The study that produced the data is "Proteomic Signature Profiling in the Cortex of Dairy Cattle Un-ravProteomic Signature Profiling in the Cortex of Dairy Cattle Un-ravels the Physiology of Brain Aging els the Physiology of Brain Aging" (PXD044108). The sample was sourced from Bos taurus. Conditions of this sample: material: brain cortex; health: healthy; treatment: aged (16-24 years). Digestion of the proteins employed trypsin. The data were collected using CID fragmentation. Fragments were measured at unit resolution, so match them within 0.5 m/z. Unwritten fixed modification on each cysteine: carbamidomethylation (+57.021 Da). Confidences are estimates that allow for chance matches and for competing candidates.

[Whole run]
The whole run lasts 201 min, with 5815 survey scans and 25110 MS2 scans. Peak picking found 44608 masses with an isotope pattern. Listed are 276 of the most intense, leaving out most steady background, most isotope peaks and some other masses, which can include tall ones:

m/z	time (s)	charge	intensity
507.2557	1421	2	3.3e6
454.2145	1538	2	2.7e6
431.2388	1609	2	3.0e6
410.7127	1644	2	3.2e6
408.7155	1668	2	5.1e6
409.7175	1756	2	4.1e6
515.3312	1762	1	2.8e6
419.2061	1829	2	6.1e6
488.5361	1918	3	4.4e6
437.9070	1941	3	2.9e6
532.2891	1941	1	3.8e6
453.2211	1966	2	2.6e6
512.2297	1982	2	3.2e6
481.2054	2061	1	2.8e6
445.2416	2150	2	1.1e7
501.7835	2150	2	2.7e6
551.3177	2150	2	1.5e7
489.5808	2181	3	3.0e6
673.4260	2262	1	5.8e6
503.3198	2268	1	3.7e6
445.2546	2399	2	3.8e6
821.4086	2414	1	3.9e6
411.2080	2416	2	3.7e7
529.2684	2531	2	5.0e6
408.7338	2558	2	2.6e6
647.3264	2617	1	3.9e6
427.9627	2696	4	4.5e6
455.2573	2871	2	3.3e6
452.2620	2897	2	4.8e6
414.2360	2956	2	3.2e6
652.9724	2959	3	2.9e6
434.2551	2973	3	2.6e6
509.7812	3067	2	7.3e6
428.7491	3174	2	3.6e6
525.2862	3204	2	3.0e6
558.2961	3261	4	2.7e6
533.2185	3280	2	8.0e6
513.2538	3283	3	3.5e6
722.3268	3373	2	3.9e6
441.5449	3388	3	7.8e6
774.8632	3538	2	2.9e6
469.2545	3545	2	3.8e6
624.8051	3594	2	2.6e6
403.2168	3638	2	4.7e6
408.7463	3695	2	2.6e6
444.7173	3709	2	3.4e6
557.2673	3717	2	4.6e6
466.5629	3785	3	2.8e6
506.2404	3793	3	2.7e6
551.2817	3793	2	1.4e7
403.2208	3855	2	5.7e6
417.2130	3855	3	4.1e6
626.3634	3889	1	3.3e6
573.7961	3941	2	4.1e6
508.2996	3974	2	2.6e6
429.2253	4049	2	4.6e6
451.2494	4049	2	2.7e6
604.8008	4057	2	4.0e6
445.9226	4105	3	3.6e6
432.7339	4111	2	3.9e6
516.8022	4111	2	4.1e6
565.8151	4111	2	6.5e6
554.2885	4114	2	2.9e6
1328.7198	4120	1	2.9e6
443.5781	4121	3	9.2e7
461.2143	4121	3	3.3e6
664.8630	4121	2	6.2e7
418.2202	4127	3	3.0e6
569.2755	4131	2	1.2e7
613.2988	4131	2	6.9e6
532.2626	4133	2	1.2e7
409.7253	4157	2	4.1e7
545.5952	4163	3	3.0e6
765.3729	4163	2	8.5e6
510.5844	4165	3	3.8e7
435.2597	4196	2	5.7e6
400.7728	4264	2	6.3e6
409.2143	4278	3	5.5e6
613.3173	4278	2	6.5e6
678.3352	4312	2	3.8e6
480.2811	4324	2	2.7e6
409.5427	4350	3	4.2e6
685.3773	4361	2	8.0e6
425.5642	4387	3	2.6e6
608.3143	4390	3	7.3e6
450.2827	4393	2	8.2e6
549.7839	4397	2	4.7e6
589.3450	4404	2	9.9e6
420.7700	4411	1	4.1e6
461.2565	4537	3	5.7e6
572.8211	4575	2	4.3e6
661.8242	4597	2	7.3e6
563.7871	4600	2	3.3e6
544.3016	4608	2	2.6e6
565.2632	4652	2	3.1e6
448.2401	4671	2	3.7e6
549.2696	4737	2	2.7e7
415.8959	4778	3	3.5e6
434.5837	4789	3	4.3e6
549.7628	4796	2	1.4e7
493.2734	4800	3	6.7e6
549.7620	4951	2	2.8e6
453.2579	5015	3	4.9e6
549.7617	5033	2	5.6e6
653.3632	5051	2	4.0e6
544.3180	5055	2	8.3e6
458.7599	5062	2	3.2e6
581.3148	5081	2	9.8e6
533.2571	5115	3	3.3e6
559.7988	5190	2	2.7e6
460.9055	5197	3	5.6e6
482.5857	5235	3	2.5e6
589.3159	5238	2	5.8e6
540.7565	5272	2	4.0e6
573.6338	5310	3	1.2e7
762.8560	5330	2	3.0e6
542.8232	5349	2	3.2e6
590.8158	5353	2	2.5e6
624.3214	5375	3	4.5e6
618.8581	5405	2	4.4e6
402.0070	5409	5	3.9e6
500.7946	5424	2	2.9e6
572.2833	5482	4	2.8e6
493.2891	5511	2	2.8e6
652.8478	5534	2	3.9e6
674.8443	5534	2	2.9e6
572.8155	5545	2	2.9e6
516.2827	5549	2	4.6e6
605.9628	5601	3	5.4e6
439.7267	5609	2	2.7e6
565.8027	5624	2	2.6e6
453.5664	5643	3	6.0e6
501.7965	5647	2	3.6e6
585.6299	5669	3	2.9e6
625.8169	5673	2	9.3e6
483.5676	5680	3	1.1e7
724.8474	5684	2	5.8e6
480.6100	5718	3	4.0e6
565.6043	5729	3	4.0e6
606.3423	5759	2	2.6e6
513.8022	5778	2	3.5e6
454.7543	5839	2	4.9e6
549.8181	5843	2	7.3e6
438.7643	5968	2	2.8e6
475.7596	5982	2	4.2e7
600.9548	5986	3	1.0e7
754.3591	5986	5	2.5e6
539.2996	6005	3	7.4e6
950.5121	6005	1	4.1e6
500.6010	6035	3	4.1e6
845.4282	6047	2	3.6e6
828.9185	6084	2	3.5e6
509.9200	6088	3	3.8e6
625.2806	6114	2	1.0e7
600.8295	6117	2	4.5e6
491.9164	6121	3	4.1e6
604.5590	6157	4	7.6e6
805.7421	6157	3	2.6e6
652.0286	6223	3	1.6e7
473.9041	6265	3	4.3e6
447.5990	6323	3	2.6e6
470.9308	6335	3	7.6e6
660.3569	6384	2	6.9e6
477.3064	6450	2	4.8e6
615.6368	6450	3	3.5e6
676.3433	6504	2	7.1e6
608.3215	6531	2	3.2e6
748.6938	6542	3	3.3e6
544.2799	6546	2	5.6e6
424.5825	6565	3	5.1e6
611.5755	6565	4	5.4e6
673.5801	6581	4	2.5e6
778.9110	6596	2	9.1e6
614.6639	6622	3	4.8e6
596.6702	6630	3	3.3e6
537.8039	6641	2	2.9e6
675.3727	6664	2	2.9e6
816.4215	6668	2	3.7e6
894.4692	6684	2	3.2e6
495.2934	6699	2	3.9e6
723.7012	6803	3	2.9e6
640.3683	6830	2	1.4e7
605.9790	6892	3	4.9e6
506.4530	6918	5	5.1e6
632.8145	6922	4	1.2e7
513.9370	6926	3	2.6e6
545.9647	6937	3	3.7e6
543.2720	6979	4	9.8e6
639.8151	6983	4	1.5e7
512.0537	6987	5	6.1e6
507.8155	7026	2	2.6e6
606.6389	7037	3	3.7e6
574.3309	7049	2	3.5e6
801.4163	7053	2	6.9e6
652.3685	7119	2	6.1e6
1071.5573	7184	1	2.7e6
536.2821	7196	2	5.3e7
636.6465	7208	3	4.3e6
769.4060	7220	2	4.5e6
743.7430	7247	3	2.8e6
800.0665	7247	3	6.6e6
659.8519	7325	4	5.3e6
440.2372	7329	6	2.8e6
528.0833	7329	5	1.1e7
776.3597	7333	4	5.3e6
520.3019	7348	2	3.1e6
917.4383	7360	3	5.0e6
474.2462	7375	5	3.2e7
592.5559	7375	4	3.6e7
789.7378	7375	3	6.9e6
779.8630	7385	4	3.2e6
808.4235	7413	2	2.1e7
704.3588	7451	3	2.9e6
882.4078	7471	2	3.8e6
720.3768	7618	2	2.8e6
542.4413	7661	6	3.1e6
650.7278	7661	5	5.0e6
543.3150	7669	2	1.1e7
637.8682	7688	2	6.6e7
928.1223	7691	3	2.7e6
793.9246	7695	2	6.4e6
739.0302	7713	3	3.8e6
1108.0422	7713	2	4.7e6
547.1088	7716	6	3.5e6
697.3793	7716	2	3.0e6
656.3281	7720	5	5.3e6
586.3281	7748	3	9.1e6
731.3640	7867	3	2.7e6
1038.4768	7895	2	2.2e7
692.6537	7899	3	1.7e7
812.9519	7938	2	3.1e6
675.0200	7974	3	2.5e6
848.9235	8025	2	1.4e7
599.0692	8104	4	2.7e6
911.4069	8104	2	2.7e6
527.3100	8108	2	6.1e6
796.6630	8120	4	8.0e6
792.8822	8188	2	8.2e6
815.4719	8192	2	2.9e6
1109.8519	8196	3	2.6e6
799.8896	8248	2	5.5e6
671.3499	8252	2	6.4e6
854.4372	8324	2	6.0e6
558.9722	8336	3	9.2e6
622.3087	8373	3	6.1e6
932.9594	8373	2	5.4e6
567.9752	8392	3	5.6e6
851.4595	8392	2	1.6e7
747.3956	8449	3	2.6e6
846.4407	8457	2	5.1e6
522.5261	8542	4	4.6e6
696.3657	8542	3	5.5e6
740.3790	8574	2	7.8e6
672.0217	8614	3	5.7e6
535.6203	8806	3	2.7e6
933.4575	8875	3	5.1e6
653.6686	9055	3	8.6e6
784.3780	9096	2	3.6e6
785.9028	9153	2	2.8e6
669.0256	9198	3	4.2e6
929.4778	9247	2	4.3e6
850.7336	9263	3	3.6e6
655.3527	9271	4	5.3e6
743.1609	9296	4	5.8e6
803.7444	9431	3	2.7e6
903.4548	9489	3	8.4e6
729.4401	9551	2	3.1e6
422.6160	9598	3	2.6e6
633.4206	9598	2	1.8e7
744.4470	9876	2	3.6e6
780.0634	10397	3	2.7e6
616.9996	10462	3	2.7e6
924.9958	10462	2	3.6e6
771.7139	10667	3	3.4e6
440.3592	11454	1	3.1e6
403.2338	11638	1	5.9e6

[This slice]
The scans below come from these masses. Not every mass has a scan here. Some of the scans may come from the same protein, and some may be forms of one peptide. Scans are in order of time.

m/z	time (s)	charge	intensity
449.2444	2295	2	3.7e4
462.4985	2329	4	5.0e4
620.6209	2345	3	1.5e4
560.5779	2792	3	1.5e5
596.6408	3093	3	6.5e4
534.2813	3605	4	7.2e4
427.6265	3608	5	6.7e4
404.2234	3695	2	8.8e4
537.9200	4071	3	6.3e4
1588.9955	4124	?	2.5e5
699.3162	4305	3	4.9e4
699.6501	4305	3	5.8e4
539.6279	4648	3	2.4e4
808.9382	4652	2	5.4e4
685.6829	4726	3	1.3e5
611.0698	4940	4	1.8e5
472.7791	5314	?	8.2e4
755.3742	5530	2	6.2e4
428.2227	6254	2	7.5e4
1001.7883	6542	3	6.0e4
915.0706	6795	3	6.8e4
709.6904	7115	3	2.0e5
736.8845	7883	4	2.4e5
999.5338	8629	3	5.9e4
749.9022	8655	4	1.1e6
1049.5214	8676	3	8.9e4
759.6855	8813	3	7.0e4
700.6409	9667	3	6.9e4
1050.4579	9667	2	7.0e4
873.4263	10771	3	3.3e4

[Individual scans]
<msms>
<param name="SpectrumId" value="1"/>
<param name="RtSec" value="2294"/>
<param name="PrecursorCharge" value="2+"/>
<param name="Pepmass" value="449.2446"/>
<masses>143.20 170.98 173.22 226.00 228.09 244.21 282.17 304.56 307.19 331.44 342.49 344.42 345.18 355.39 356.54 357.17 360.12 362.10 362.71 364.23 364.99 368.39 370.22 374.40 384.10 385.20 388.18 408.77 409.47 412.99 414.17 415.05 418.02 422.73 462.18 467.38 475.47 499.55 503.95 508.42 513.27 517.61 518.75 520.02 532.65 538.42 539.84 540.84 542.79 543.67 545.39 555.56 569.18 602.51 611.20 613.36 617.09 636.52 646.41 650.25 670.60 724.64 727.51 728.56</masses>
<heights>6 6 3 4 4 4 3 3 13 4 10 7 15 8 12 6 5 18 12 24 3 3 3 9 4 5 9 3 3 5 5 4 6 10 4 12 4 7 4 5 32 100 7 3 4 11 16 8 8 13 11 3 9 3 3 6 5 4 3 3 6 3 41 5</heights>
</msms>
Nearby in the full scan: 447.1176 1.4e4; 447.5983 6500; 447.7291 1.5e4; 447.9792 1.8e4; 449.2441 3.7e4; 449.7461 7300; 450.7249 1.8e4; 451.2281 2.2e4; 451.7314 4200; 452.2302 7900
Interpreted peaks:
244.21 y2 +PK
388.18 y4 +GS
613.36 y6 +PQ
307.19 y6(2+)
727.51 y8 +GG
170.98 b2 +GL
228.09 b3 +G
370.22 y4-H2O
143.20 a2
364.23 b5-H2O or y8(2+)
728.56 y8 isotope
Likeliest peptide: GLGGPQGSPK
Confidence in the match: secure, 99%
Competing matches: none close
Protein: IQ motif and Sec7 domain ArfGEF 1 (IQSEC1, A0AAA9TXB2)

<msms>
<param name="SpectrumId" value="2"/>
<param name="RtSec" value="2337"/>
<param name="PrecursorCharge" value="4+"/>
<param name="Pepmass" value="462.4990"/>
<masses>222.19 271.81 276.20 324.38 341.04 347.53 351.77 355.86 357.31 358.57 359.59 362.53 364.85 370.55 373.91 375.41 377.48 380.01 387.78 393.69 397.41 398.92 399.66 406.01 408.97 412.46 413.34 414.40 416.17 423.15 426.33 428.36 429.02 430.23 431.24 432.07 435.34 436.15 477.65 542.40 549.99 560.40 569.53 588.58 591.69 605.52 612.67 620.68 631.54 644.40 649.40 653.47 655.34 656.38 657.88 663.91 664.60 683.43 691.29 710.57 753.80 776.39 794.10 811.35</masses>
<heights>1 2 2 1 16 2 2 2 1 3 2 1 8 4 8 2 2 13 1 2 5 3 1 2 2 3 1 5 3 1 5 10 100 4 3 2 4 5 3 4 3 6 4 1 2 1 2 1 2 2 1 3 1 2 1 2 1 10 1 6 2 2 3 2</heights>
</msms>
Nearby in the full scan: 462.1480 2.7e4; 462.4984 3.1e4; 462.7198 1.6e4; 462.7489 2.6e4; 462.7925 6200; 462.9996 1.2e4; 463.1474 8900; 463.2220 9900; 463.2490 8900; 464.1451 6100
Interpreted peaks:
542.40 y5
710.57 y7 +PA
364.85 b6(2+)
569.53 b10(2+)
380.01 b10(3+)
653.47 b12(2+) +PA
428.36 y4-NH3
Likeliest peptide: HEARPHPQPSPAPAVQK
Confidence in the match: secure, 98%
Competing matches: none close
Protein: Bassoon presynaptic cytomatrix protein (BSN, E1BMN9)

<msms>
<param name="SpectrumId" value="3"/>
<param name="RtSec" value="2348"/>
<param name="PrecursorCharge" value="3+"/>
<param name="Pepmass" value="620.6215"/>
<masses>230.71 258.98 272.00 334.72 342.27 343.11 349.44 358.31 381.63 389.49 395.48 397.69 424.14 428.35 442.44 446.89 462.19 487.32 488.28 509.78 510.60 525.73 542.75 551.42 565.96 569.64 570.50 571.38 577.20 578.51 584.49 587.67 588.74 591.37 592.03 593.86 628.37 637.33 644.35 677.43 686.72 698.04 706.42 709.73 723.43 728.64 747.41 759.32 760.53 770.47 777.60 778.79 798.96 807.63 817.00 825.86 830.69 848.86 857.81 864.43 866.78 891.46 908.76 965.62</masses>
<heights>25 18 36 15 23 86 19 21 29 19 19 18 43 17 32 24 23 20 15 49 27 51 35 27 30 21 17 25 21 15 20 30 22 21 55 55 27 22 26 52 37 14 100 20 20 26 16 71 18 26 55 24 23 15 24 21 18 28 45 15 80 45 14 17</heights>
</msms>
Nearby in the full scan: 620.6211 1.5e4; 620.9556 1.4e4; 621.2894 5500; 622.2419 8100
Interpreted peaks:
442.44 y4
706.42 y6 +TY
777.60 y7 +A
389.49 y7(2+)
891.46 y8 +N
866.78 y16(2+)
637.33 b5
628.37 b12(2+)
857.81 b16(2+)
Likeliest peptide: KTDYESTGSNATYHGTK
Confidence in the match: secure, 99%
Competing matches: none close
Protein: Catenin delta 2 (CTNND2, A0A3Q1M8I2)

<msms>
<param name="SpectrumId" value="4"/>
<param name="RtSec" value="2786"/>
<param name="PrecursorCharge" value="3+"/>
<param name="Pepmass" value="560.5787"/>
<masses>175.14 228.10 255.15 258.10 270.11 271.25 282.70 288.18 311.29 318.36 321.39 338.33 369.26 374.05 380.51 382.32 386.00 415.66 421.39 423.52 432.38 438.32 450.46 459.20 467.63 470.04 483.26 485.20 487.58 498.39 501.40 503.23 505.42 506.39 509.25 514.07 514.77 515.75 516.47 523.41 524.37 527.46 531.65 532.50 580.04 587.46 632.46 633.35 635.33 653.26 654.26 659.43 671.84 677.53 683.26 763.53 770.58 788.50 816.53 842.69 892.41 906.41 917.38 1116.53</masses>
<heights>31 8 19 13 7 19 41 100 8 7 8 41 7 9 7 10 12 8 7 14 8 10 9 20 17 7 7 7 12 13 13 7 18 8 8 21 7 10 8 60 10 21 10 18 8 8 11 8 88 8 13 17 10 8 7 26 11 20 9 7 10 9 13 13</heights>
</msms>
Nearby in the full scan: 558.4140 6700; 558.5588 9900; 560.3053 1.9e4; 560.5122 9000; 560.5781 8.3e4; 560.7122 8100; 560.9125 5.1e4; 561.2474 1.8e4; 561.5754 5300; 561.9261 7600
Interpreted peaks:
175.14 y1 +R
338.33 y2 +Y
282.70 y4(2+) +PE
635.33 y5 +A
318.36 y5(2+)
763.53 y6 +Q
382.32 y6(2+)
892.41 y7 +E
659.43 b6
788.50 b7 +E
917.38 b8 +E
459.20 b8(2+)
523.41 b9(2+) +Q
1116.53 b10 +A
671.84 b12(2+) +PE
386.00 b7-H2O(2+)
450.46 b8-H2O(2+) or y3-NH3
Likeliest peptide: N(+0.98)GKDQDEEQAPEYR
Confidence in the match: probable, 90%
Competing matches: NGKDQ(+0.98)DEEQAPEYR [outside chance, 10%]
Protein: Myelin-oligodendrocyte glycoprotein (MOG, P55803)

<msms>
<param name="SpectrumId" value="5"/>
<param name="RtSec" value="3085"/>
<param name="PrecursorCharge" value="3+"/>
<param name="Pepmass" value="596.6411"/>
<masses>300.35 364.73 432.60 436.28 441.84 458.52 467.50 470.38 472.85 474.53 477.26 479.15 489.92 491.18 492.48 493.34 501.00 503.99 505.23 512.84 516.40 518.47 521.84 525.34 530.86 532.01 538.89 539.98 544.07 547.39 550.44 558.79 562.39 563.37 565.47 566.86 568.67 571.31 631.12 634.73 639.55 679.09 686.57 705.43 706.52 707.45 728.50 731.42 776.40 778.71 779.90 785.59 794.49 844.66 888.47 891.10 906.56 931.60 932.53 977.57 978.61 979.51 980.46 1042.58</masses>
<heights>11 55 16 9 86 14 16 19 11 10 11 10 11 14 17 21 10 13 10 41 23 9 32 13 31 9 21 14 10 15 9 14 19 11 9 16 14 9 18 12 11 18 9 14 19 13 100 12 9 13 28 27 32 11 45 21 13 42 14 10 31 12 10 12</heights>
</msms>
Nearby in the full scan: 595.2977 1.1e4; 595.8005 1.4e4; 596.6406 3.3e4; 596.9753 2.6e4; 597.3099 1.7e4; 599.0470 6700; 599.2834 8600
Interpreted peaks:
477.26 y5
728.50 y8 +PGP
364.73 y8(2+)
785.59 y9 +G
441.84 y10(2+) +P
470.38 y11(2+) +G
639.55 y15(2+)
794.49 y18(2+) +GPR
705.43 b7
906.56 b10 +GSG
530.86 b12(2+) +PG
521.84 b12-H2O(2+)
493.34 b5-H2O or b11-H2O(2+)
Likeliest peptide: EAGPRPPGSGPGPGPTTGAK
Confidence in the match: secure, 99%
Competing matches: none close
Protein: Bassoon presynaptic cytomatrix protein (BSN, E1BMN9)

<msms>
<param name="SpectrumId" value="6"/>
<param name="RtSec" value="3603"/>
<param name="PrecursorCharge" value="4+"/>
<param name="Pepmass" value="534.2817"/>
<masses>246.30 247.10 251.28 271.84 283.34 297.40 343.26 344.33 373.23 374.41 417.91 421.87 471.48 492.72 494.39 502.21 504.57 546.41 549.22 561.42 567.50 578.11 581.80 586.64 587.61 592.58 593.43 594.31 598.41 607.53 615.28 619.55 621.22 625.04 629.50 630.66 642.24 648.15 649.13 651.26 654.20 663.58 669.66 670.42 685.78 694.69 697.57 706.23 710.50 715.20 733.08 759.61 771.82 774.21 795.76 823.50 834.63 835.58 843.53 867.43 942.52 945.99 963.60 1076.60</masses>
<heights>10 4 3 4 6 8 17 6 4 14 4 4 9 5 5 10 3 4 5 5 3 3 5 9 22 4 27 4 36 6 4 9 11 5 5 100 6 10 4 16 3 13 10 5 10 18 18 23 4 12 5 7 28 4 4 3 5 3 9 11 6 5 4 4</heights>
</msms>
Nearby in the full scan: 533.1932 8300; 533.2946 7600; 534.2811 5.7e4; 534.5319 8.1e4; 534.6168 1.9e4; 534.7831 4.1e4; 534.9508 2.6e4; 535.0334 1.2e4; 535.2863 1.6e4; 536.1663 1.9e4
Interpreted peaks:
246.30 y2 +VK
374.41 y6(2+)
963.60 y8 +SE
1076.60 y9 +I
607.53 y10(2+) +H
651.26 y11(2+) +S
715.20 y12(2+) +Q
771.82 y13(2+) +I
598.41 y15(3+) +LH
343.26 b3 +ARD
593.43 b5 +LH
834.63 b7 +IQ
586.64 b10(2+) +SHI
694.69 b12(2+) +SE
587.61 b15(3+) +TRD
663.58 b17(3+) +EV
685.78 b12-H2O(2+) or b12-NH3(2+)
594.31 b5 isotope
835.58 b7 isotope
Likeliest peptide: ARDLHIQSHISETRDEVK
Confidence in the match: secure, 99%
Competing matches: none close
Protein: Guanine deaminase (GDA, A0AAA9S969)

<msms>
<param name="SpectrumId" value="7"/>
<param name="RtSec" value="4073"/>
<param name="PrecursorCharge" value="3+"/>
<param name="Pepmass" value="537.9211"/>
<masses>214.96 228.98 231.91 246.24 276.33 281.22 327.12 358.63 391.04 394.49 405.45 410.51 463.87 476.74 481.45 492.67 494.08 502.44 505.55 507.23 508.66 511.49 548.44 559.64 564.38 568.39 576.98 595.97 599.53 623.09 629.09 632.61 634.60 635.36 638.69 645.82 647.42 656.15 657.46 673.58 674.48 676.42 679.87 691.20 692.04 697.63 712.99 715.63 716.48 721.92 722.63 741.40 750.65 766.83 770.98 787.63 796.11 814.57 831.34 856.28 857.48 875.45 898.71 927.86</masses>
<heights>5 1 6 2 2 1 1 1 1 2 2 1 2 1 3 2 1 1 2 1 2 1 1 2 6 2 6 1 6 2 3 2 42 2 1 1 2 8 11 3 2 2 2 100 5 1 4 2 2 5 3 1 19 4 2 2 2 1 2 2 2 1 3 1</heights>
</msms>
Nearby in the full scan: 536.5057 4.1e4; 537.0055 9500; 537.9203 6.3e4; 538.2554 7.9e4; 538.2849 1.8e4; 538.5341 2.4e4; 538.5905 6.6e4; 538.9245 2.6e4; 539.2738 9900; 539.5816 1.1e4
Interpreted peaks:
787.63 y8
576.98 y11(2+) +DSY
634.60 y12(2+) +D
691.20 y13(2+) +L
770.98 y14(2+) +C
231.91 b2 +AC
Likeliest peptide: ACLDDSYAGGEGLKR
Confidence in the match: probable, 90%
Competing matches: none close
Protein: IQ motif and Sec7 domain ArfGEF 1 (IQSEC1, A0AAA9TXB2)

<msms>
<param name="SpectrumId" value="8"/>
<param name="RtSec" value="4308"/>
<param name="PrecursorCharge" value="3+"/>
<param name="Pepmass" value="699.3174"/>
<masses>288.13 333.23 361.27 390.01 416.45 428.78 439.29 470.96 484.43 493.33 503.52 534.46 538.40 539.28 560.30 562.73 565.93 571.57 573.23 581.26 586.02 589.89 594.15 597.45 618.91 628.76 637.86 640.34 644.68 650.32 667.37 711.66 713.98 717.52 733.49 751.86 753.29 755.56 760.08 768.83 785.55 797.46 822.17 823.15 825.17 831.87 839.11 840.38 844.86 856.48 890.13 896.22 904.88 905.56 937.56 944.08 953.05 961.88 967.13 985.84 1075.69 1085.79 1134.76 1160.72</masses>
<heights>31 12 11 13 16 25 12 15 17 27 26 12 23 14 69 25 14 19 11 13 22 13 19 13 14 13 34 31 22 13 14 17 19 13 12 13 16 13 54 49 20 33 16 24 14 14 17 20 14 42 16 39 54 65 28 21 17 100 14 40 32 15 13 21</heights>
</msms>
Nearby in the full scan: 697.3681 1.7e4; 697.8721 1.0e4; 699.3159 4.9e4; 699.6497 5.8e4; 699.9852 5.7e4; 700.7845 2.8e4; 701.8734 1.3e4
Interpreted peaks:
288.13 y2 +LR
416.45 y3 +Q
503.52 y4 +S
560.30 y5 +G
937.56 y8 +DDF
785.55 b7
856.48 b8 +A
428.78 b8(2+)
493.33 b9(2+) +E
637.86 b12(2+) +SSD
768.83 b14(2+) +DF
797.46 b15(2+) +G
904.88 b17(2+) +SQ
961.88 b18(2+) +L
484.43 b9-H2O(2+)
760.08 b14-H2O(2+)
896.22 b17-H2O(2+)
Likeliest peptide: RGEQQDAAESSDDFGSQLR
Confidence in the match: secure, 99%
Competing matches: none close
Protein: Bassoon presynaptic cytomatrix protein (BSN, E1BMN9)

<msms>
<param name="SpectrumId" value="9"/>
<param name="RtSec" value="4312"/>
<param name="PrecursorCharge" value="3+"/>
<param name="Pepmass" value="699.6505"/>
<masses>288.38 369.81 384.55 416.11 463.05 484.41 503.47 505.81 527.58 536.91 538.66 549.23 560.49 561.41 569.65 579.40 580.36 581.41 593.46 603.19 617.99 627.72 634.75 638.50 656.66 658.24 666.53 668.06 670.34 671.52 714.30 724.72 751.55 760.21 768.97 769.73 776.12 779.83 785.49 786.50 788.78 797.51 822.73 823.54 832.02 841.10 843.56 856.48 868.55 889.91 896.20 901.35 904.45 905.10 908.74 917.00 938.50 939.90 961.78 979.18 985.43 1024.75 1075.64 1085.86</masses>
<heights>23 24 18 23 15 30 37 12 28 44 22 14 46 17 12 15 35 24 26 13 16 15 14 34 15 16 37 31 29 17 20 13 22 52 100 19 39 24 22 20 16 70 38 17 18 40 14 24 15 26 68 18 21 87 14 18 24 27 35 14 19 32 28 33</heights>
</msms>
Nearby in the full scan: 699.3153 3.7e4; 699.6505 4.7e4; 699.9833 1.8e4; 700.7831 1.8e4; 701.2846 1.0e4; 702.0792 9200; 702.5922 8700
Interpreted peaks:
288.38 y2 +LR
503.47 y4 +SQ
560.49 y5 +G
822.73 y7 +DF
1024.75 y9 +SD
656.66 y12(2+) +AES
785.49 b7
856.48 b8 +A
985.43 b9 +E
536.91 b10(2+) +S
580.36 b11(2+) +S
768.97 b14(2+) +DDF
797.51 b15(2+) +G
841.10 b16(2+) +S
905.10 b17(2+) +Q
961.78 b18(2+) +L
760.21 b14-H2O(2+)
896.20 b17-H2O(2+)
561.41 y5 isotope
823.54 y7 isotope
Likeliest peptide: RGEQQDAAESSDDFGSQLR selected as M+1
Confidence in the match: secure, 99%
Competing matches: none close
Protein: Bassoon presynaptic cytomatrix protein (BSN, E1BMN9)

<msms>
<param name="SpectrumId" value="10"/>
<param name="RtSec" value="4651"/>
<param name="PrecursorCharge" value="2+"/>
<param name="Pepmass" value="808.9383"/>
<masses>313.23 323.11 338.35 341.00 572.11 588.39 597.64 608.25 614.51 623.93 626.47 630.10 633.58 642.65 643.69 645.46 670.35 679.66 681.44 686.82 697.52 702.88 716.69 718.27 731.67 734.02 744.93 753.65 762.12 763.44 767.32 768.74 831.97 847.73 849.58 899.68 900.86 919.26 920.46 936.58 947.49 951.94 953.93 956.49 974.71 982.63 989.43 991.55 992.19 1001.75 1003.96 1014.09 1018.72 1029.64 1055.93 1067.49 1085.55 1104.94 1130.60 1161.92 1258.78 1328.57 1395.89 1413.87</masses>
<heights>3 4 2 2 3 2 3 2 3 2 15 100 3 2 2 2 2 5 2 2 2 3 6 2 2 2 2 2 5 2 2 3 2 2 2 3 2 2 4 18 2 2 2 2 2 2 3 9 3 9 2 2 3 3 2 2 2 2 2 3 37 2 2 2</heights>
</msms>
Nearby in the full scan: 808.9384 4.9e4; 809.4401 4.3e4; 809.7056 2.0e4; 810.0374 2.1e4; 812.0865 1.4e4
Interpreted peaks:
626.47 y6
697.52 y7 +A
936.58 y10 +PAA
1258.78 y14
630.10 y14(2+)
681.44 b8
849.58 b10 +PA
920.46 b11 +A
991.55 b12 +A
1413.87 b16
1395.89 b16-H2O
Likeliest peptide: ATSVPGPAPAAAPPEVGK
Confidence in the match: secure, 99%
Competing matches: none close
Protein: Bassoon presynaptic cytomatrix protein (BSN, E1BMN9)

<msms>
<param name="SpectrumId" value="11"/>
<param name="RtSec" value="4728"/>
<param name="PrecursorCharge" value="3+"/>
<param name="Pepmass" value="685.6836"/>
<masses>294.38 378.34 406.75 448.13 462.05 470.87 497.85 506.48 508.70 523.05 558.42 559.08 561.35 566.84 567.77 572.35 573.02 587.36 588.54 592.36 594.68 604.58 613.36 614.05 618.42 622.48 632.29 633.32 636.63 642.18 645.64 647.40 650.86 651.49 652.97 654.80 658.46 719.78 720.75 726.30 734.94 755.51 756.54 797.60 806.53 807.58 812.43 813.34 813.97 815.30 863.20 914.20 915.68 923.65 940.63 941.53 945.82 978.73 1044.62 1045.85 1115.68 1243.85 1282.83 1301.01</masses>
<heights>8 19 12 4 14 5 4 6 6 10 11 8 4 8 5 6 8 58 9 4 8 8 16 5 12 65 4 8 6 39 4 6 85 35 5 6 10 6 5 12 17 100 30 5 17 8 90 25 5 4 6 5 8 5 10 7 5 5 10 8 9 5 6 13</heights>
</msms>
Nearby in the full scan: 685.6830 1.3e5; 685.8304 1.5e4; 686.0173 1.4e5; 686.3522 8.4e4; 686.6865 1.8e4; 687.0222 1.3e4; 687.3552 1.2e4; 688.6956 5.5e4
Interpreted peaks:
587.36 y5
294.38 y5(2+)
658.46 y6 +A
755.51 y7 +P
378.34 y7(2+)
812.43 y8 +G
406.75 y8(2+)
940.63 y9 +Q
470.87 y9(2+)
506.48 y10(2+) +A
797.60 y15(2+)
863.20 y16(2+) +M
978.73 y19(2+) +GSS
618.42 b6
915.68 b9 +PSL
1044.62 b10 +E
523.05 b10(2+)
1115.68 b11 +A
558.42 b11(2+)
1243.85 b12 +Q
622.48 b12(2+)
650.86 b13(2+) +G
734.94 b15(2+) +PA
923.65 y9-NH3
613.36 b12-H2O(2+)
642.18 b13-H2O(2+)
726.30 b15-H2O(2+) or b15-NH3(2+)
588.54 y5 isotope
756.54 y7 isotope
813.34 y8 isotope
941.53 y9 isotope
Likeliest peptide: VGSSMRPSLEAQGPAPSVER
Confidence in the match: secure, 99%
Competing matches: none close
Protein: Bassoon presynaptic cytomatrix protein (BSN, E1BMN9)

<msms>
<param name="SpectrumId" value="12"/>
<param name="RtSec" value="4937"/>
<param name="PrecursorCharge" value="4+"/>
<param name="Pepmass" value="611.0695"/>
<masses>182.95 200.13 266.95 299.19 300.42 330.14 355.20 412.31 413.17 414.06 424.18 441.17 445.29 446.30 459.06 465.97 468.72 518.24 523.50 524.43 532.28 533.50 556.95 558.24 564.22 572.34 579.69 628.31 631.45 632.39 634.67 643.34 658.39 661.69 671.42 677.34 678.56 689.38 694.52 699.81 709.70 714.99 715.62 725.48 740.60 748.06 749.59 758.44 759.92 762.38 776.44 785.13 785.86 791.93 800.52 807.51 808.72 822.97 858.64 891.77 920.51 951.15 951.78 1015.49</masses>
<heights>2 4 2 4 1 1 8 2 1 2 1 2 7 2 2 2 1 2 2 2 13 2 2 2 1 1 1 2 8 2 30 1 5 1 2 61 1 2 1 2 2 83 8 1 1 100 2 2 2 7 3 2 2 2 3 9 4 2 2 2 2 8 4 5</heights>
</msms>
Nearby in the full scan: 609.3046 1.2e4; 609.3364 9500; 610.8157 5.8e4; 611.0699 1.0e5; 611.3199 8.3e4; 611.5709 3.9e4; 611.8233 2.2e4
Interpreted peaks:
951.15 y17(2+)
714.99 y20(3+) +IGA
200.13 b2 +AQ
299.19 b3 +V
634.67 y17(3+) or y11(2+)
677.34 y19(3+) or b8-NH3
748.06 y21(3+) or y13-H2O(2+)
Likeliest peptide: AQVIGAPGPHDEQRPYPQGLPGR selected as M+1
Confidence in the match: uncertain, 55%
Competing matches: AQVIGAPGPHDEQRPYPQ(+0.98)GLPGR [uncertain, 40%]
Protein: Bassoon presynaptic cytomatrix protein (BSN, E1BMN9)

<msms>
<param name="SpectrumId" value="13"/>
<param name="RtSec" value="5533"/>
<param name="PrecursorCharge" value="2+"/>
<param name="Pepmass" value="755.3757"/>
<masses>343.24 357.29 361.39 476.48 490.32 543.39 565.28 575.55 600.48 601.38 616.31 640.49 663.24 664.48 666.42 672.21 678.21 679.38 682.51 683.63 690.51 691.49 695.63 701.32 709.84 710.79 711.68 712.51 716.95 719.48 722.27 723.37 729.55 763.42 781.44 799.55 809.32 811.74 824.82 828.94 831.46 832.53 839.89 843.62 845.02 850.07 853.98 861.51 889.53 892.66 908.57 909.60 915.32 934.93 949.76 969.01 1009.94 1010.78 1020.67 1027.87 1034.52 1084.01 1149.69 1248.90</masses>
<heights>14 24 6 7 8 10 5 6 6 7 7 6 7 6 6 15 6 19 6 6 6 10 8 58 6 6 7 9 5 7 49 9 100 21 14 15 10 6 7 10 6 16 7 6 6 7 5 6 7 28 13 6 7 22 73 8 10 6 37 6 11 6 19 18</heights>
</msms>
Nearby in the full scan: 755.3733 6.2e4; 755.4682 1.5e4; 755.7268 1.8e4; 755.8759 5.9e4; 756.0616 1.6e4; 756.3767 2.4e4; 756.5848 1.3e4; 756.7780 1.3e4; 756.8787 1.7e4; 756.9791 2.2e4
Interpreted peaks:
476.48 y4
729.55 y7 +PGV
892.66 y8 +Y
949.76 y9 +G
1020.67 y10 +A
1149.69 y11 +E
1248.90 y12 +V
361.39 b3 +CTV
490.32 b4 +E
781.44 b7 +AGY
1034.52 b10 +PGV
712.51 y7-NH3
343.24 b3-H2O
543.39 b5-H2O
600.48 b6-H2O
763.42 b7-H2O
Likeliest peptide: CTVEAGYPGVLSTR
Confidence in the match: secure, 99%
Competing matches: none close
Protein: Retinaldehyde-binding protein 1 (RLBP1, P10123)

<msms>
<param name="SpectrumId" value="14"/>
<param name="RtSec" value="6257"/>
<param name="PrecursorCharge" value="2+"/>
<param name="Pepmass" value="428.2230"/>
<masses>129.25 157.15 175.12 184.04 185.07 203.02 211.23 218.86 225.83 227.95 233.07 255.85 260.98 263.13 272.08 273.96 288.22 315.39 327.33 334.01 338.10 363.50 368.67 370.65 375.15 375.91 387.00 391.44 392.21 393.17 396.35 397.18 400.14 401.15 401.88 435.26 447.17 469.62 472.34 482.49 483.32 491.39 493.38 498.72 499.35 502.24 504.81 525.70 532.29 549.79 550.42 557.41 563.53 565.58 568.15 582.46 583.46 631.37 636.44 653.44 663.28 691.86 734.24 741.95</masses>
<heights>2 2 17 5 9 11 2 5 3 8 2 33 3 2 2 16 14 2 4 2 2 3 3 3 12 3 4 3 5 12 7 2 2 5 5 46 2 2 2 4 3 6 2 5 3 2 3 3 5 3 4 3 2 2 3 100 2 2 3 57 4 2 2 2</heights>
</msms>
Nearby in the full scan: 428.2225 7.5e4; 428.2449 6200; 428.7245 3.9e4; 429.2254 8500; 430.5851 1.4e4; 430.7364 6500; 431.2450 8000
Interpreted peaks:
288.22 y2 +LR
435.26 y3 +F
582.46 y4 +F
653.44 y5 +A
203.02 b2 +DS
273.96 b3 +A
568.15 b5 +FF
157.15 y1-H2O
636.44 y5-NH3
185.07 b2-H2O
663.28 b6-H2O
393.17 a4
175.12 y1 or a2
583.46 y4 isotope
Likeliest peptide: DSAFFLR
Confidence in the match: secure, 99%
Competing matches: none close
Protein: Retinaldehyde-binding protein 1 (RLBP1, P10123)

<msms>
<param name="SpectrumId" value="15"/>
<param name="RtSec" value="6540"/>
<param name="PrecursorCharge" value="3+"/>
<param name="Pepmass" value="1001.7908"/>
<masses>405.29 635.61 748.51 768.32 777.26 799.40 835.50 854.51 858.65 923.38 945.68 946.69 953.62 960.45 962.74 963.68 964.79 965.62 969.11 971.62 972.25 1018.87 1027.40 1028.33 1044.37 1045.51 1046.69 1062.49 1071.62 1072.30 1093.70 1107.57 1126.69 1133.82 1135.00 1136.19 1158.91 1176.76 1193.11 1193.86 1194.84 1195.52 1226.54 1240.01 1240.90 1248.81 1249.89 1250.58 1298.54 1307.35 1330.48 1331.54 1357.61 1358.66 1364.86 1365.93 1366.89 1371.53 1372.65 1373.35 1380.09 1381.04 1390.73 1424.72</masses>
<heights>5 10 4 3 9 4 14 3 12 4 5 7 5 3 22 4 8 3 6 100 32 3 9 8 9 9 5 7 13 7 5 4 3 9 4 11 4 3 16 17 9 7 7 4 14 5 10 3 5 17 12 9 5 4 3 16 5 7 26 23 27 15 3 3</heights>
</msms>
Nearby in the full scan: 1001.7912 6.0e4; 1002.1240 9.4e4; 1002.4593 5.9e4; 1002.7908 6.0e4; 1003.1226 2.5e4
Interpreted peaks:
405.29 y3 +TER
635.61 y5 +TE
748.51 y6 +I
835.50 y7 +S
964.79 y8 +E
1093.70 y9 +E
1424.72 y12 +ETT
777.26 y13(2+) +K
858.65 y14(2+) +Y
923.38 y15(2+) +E
971.62 y16(2+) +P
1071.62 y18(2+) +TV
1136.19 y19(2+) +E
1193.11 y20(2+) +N
1249.89 y21(2+) +L
1307.35 y22(2+) +D
1372.65 y23(2+) +M
962.74 y16-H2O(2+)
1240.90 y21-H2O(2+)
945.68 b8-H2O
965.62 y8 isotope
Likeliest peptide: VCMDLNETVPEYKETTEESITETER
Confidence in the match: secure, 99%
Competing matches: none close
Protein: Guanine deaminase (GDA, A0AAA9S969)

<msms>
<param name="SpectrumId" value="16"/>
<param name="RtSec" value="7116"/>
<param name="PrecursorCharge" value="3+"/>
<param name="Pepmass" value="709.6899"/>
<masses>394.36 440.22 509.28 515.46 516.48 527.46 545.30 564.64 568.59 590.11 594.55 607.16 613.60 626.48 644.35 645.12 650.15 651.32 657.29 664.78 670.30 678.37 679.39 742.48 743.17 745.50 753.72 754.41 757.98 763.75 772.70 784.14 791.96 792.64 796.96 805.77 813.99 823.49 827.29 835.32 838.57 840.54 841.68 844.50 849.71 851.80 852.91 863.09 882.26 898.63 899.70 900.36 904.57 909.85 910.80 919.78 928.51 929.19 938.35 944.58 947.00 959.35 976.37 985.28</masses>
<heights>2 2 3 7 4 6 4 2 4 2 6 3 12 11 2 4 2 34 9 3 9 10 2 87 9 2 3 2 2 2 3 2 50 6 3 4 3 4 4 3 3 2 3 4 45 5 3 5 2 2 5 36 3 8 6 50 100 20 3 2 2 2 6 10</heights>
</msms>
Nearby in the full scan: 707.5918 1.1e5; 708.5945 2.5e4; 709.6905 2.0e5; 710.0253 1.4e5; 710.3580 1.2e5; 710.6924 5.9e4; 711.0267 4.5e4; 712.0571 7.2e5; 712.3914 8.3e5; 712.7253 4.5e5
Interpreted peaks:
515.46 y4
678.37 y12(2+)
742.48 y14(2+) +AG
791.96 y15(2+) +V
849.71 y16(2+) +D
900.36 y17(2+) +T
928.51 y18(2+) +G
985.28 y19(2+) +L
657.29 y19(3+)
545.30 b6
644.35 b7 +V
626.48 b7-H2O
Likeliest peptide: TGLGTDVAGGYSSSMLDAIRR
Confidence in the match: secure, 99%
Competing matches: none close
Protein: Guanine deaminase (GDA, A0AAA9S969)

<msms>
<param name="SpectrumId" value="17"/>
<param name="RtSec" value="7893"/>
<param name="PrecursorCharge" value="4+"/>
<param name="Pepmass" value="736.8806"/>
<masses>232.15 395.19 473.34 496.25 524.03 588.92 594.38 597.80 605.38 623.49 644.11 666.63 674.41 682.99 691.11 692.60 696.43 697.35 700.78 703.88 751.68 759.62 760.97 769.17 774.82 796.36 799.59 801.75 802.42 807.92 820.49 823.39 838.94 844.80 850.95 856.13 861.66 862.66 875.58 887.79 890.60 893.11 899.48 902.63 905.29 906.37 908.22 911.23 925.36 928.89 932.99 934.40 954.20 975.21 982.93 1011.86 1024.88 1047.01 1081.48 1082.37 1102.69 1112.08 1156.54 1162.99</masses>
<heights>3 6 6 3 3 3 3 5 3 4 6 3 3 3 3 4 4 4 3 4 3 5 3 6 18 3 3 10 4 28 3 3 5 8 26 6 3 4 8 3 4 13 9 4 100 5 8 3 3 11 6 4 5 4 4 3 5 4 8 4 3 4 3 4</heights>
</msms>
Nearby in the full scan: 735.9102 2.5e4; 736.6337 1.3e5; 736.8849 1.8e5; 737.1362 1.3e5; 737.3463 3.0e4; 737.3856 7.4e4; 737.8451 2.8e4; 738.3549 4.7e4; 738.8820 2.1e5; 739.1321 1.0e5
Interpreted peaks:
473.34 y4
1081.48 y10
861.66 y15(2+)
954.20 y17(2+) +GK
774.82 y21(3+)
807.92 y22(3+) +V
850.95 y23(3+) +E
905.29 y24(3+) +Y
928.89 y25(3+) +A
232.15 b2 +CA
395.19 b3 +Y
899.48 y24-H2O(3+)
1082.37 y10 isotope
Likeliest peptide: CAYEVTQAN(+0.98)GKWEVLIGSTHILTPQK
Confidence in the match: favoured, 75%
Competing matches: CAYEVTQANGKWEVLIGSTHILTPQK selected as M+1 [outside chance, 20%]
Protein: Syntaxin-binding protein 1 (STXBP1, P61763)

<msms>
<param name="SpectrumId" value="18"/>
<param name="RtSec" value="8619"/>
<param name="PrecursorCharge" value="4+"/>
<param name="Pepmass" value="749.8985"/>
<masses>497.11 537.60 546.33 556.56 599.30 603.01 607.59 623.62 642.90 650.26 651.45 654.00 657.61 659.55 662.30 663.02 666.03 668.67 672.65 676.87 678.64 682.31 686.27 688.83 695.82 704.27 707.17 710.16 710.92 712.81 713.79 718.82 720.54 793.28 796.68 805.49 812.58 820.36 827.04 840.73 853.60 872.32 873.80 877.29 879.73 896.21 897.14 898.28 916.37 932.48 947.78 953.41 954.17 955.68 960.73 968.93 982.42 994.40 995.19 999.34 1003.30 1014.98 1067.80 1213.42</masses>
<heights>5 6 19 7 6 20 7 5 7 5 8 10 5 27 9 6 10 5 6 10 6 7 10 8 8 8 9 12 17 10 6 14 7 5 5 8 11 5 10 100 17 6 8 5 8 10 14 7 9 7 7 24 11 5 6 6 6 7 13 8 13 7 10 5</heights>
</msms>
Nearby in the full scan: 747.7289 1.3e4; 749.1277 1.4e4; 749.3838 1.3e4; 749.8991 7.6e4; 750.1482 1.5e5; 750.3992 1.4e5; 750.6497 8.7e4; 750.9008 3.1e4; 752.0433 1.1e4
Interpreted peaks:
546.33 y8(2+)
659.55 y10(2+) +IL
916.37 y24(3+)
497.11 b4
840.73 b16(2+)
953.41 b18(2+) +IL
603.01 b11(2+) or y9(2+)
897.14 b17(2+) or y15(2+)
Likeliest peptide: HIDMDLATLPPTTAMAILLYNRWAIR
Confidence in the match: favoured, 70%
Competing matches: none of these [outside chance, 30%]
Protein: INTS8 protein (INTS8, A5PJS8), if the peptide is right

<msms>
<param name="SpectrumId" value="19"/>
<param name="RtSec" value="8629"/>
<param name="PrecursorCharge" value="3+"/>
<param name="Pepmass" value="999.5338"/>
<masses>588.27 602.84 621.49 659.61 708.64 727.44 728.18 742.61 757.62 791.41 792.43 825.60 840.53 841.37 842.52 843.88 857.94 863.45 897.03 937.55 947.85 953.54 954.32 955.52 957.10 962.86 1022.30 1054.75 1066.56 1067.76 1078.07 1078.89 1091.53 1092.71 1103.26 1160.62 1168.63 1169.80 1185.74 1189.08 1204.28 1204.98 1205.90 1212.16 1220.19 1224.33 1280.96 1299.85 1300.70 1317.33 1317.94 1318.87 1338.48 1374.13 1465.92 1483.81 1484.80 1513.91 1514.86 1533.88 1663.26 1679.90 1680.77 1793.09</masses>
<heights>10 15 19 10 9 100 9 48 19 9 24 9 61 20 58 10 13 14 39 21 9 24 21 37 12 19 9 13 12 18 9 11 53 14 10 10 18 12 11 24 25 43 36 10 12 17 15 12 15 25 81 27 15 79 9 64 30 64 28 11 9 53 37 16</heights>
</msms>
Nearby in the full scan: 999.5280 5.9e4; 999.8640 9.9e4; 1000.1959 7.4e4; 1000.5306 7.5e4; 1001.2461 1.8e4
Interpreted peaks:
727.44 y8
791.41 y16(2+)
621.49 b6
792.43 b8 +GN
863.45 b9 +A
1091.53 b11 +EV
602.84 b12(2+) +I
1317.94 b13 +L
659.61 b13(2+)
1513.91 b15 +PV
757.62 b15(2+)
1078.07 b21(2+)
937.55 y10-NH3
1300.70 b13-NH3
1092.71 b11 isotope
1318.87 b13 isotope
1514.86 b15 isotope
Likeliest peptide: HIADLAGNAEVILPVPAFNVINGGSHAGNK selected as M+1
Confidence in the match: probable, 90%
Competing matches: none close
Protein: Alpha-enolase (ENO1, Q9XSJ4)

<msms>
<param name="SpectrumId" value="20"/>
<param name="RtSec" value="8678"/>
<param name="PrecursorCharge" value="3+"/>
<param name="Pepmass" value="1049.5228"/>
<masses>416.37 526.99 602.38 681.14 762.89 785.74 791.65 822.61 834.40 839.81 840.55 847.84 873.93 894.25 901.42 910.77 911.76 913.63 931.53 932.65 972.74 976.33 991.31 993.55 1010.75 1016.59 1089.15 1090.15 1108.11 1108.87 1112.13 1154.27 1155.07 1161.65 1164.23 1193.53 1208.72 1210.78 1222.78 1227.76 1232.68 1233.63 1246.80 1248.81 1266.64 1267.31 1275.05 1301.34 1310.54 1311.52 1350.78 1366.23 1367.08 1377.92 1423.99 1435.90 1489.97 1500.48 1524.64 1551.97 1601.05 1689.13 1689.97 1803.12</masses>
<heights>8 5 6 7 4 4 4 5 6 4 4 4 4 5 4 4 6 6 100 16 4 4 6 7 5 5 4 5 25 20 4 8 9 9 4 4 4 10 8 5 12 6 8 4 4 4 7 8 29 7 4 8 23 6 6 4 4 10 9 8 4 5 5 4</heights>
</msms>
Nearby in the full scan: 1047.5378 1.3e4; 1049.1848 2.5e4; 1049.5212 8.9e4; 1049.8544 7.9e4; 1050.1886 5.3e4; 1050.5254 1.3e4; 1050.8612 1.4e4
Interpreted peaks:
416.37 y4
602.38 y6 +GE
834.40 y8 +TM
931.53 y9 +P
1161.65 y11 +DD
1232.68 y12 +A
976.33 y18(2+)
1154.27 y21(2+) +IQD
1210.78 y22(2+) +L
1310.54 y24(2+) +AQ(+0.98)
1367.08 y25(2+) +L
1423.99 y26(2+) +L
840.55 b8
894.25 b16(2+)
1366.23 b25(2+)
913.63 y9-H2O
822.61 b8-H2O
932.65 y9 isotope
1233.63 y12 isotope
Likeliest peptide: DNALLAQ(+0.98)LIQDKLDAYKADDPTMGEGPDK
Confidence in the match: uncertain, 45%
Competing matches: DNALLAQLIQDKLDAYKADDPTMGEGPDK selected as M+1 [outside chance, 15%]; DNALLAQLIQ(+0.98)DKLDAYKADDPTMGEGPDK [outside chance, 10%]; none of these [outside chance, 30%]
Protein: Syntaxin-binding protein 1 (STXBP1, P61763), if the peptide is right

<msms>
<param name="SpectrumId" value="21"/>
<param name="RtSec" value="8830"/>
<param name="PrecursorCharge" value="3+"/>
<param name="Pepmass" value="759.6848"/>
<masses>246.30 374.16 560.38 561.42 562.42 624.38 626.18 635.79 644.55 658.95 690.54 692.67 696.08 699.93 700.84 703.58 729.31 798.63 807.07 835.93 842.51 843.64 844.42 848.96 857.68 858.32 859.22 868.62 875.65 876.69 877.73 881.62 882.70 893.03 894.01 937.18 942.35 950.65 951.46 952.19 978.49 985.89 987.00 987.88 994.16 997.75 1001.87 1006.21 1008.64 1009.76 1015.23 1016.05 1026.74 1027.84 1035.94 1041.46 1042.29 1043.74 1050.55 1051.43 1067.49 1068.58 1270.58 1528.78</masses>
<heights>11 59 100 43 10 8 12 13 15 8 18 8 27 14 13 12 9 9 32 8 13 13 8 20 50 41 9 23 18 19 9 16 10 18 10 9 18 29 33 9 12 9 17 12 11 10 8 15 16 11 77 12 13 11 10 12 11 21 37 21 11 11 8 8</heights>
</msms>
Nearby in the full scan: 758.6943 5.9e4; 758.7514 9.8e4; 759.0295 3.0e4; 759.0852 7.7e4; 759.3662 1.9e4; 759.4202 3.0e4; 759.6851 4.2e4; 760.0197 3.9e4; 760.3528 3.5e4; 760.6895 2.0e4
Interpreted peaks:
937.18 y8
951.46 y17(2+)
635.79 b11(2+)
857.68 b15(2+)
848.96 b15-H2O(2+)
1008.64 b18(2+) or y9
Likeliest peptide: Q(+0.98)MDPLNEDVLLAMENMGLDK
Confidence in the match: outside chance, 25%
Competing matches: QMDPLN(+0.98)EDVLLAMENMGLDK [outside chance, 10%]; IFDYSPLDPTQDFNTQM(+15.99)TK [outside chance, 5%]; none of these [uncertain, 60%]
Protein: Serine/threonine-protein kinase SIK3 (SIK3, F1MXE2), if the peptide is right

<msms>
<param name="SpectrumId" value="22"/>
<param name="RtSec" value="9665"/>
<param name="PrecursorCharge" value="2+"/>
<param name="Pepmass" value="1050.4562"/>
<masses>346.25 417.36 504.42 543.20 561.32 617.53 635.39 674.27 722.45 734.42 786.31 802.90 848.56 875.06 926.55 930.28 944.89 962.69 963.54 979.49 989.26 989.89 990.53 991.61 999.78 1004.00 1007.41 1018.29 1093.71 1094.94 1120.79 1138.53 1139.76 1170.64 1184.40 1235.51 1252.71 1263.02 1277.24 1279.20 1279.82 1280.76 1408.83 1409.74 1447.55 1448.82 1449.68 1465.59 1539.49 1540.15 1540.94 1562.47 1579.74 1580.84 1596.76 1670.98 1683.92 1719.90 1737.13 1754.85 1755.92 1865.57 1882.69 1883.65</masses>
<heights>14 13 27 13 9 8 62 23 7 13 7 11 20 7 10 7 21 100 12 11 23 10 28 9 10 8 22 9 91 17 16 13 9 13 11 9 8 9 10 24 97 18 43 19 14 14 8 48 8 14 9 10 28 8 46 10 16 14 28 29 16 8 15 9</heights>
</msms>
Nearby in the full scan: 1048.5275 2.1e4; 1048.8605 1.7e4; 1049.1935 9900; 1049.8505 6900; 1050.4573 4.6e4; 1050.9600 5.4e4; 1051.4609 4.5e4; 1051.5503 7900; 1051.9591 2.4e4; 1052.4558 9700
Interpreted peaks:
346.25 y3 +QAK
417.36 y4 +A
504.42 y5 +S
635.39 y6 +M
734.42 y7 +V
848.56 y8 +N
962.69 y9 +N
1093.71 y10 +M
1279.82 y11 +W
1408.83 y12 +E
1670.98 y14 +MM
561.32 b5
1007.41 b8 +MEW
1138.53 b9 +M
1252.71 b10 +N
1465.59 b12 +NV
1596.76 b13 +M
1683.92 b14 +S
1754.85 b15 +A
1882.69 b16 +Q
543.20 b5-H2O
674.27 b6-H2O
990.53 b8-NH3
1235.51 b10-NH3
1448.82 b12-NH3
1579.74 b13-NH3
979.49 a8
963.54 y9 isotope
991.61 b8-NH3 isotope
1280.76 y11 isotope
1409.74 y12 isotope
1449.68 b12-NH3 isotope
1580.84 b13-NH3 isotope
1755.92 b15 isotope
1883.65 b16 isotope
Likeliest peptide: SVNEMMEWMNNVMSAQAK
Confidence in the match: secure, 99%
Competing matches: none close
Protein: Heat shock protein 105 kDa (HSPH1, Q0IIM3)

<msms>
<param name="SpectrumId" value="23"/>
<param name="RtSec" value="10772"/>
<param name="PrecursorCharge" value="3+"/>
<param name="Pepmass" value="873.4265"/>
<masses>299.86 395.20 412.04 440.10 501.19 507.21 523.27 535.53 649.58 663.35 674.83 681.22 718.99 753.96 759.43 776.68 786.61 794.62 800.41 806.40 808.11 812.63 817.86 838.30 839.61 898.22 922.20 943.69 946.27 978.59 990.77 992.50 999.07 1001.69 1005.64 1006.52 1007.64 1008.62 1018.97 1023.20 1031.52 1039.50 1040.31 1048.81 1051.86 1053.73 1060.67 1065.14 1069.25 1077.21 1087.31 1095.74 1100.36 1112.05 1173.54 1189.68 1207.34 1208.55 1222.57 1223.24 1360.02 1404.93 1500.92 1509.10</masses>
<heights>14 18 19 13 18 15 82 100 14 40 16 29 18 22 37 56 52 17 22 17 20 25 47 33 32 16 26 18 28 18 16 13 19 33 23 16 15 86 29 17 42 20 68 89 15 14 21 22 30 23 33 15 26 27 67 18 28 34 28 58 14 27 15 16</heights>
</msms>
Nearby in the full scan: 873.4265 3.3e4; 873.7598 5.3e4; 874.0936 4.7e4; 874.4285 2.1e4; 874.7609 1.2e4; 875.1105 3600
Interpreted peaks:
535.53 y4
663.35 y5 +Q
776.68 y6 +I
1018.97 y8 +EI
806.40 y13(2+)
943.69 y15(2+) +FQ
1048.81 y17(2+) +PL
395.20 b3 +SCF
523.27 b4 +Q
1008.62 b8
922.20 b15(2+)
978.59 b16(2+) +I
1173.54 b19(2+) +QNF
Likeliest peptide: SCFQPLFQFADMQEIIQNFVR
Confidence in the match: probable, 90%
Competing matches: none close
Protein: Protein NDRG2 (NDRG2, Q3ZBA8)

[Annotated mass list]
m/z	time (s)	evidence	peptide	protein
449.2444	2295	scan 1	GLGGPQGSPK	IQSEC1
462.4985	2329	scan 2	HEARPHPQPSPAPAVQK	BSN
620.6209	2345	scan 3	KTDYESTGSNATYHGTK	CTNND2
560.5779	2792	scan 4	N(+0.98)GKDQDEEQAPEYR (site uncertain)	MOG
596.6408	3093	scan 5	EAGPRPPGSGPGPGPTTGAK	BSN
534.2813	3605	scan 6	ARDLHIQSHISETRDEVK	GDA
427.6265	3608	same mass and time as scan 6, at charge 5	ARDLHIQSHISETRDEVK	GDA
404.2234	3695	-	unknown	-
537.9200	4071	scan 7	ACLDDSYAGGEGLKR	IQSEC1
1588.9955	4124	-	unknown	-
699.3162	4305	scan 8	RGEQQDAAESSDDFGSQLR	BSN
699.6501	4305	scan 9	RGEQQDAAESSDDFGSQLR selected as M+1	BSN
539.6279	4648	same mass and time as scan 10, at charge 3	ATSVPGPAPAAAPPEVGK	BSN
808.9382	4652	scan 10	ATSVPGPAPAAAPPEVGK	BSN
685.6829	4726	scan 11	VGSSMRPSLEAQGPAPSVER	BSN
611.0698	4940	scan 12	AQVIGAPGPHDEQRPYPQGLPGR selected as M+1 (uncertain)	BSN
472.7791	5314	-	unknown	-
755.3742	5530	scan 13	CTVEAGYPGVLSTR	RLBP1
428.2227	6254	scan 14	DSAFFLR	RLBP1
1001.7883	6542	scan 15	VCMDLNETVPEYKETTEESITETER	GDA
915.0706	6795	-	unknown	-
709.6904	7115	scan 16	TGLGTDVAGGYSSSMLDAIRR	GDA
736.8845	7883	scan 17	CAYEVTQAN(+0.98)GKWEVLIGSTHILTPQK (modification uncertain)	STXBP1
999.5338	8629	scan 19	HIADLAGNAEVILPVPAFNVINGGSHAGNK selected as M+1	ENO1
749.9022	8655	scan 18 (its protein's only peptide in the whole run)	HIDMDLATLPPTTAMAILLYNRWAIR (uncertain)	INTS8, if the peptide is right (rests on one peptide)
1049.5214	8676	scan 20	DNALLAQ(+0.98)LIQDKLDAYKADDPTMGEGPDK (only a guess)	STXBP1, if the peptide is right
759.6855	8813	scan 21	Q(+0.98)MDPLNEDVLLAMENMGLDK (only a guess)	SIK3, if the peptide is right
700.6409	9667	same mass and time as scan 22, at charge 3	SVNEMMEWMNNVMSAQAK	HSPH1
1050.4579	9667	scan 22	SVNEMMEWMNNVMSAQAK	HSPH1
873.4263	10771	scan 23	SCFQPLFQFADMQEIIQNFVR	NDRG2

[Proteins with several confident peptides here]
- Scans 1 and 7: 2 peptides of IQ motif and Sec7 domain ArfGEF 1 (IQSEC1, A0AAA9TXB2). These scans cover residues 537-546 and 1031-1045 of its 1243 residues.
- Scans 2, 5, 8, 9, 10, 11 and 12: 6 peptides of Bassoon presynaptic cytomatrix protein (BSN, E1BMN9). These scans cover residues 276-293, 386-405, 720-739, 786-804, 1947-1969 and 3666-3682 of its 3914 residues.
- Scans 6, 15 and 16: 3 peptides of Guanine deaminase (GDA, A0AAA9S969). These scans cover residues 169-193, 232-249 and 325-345 of its 454 residues.
- Scans 13 and 14: 2 peptides of Retinaldehyde-binding protein 1 (RLBP1, P10123). These scans cover residues 92-98 and 138-151 of its 317 residues.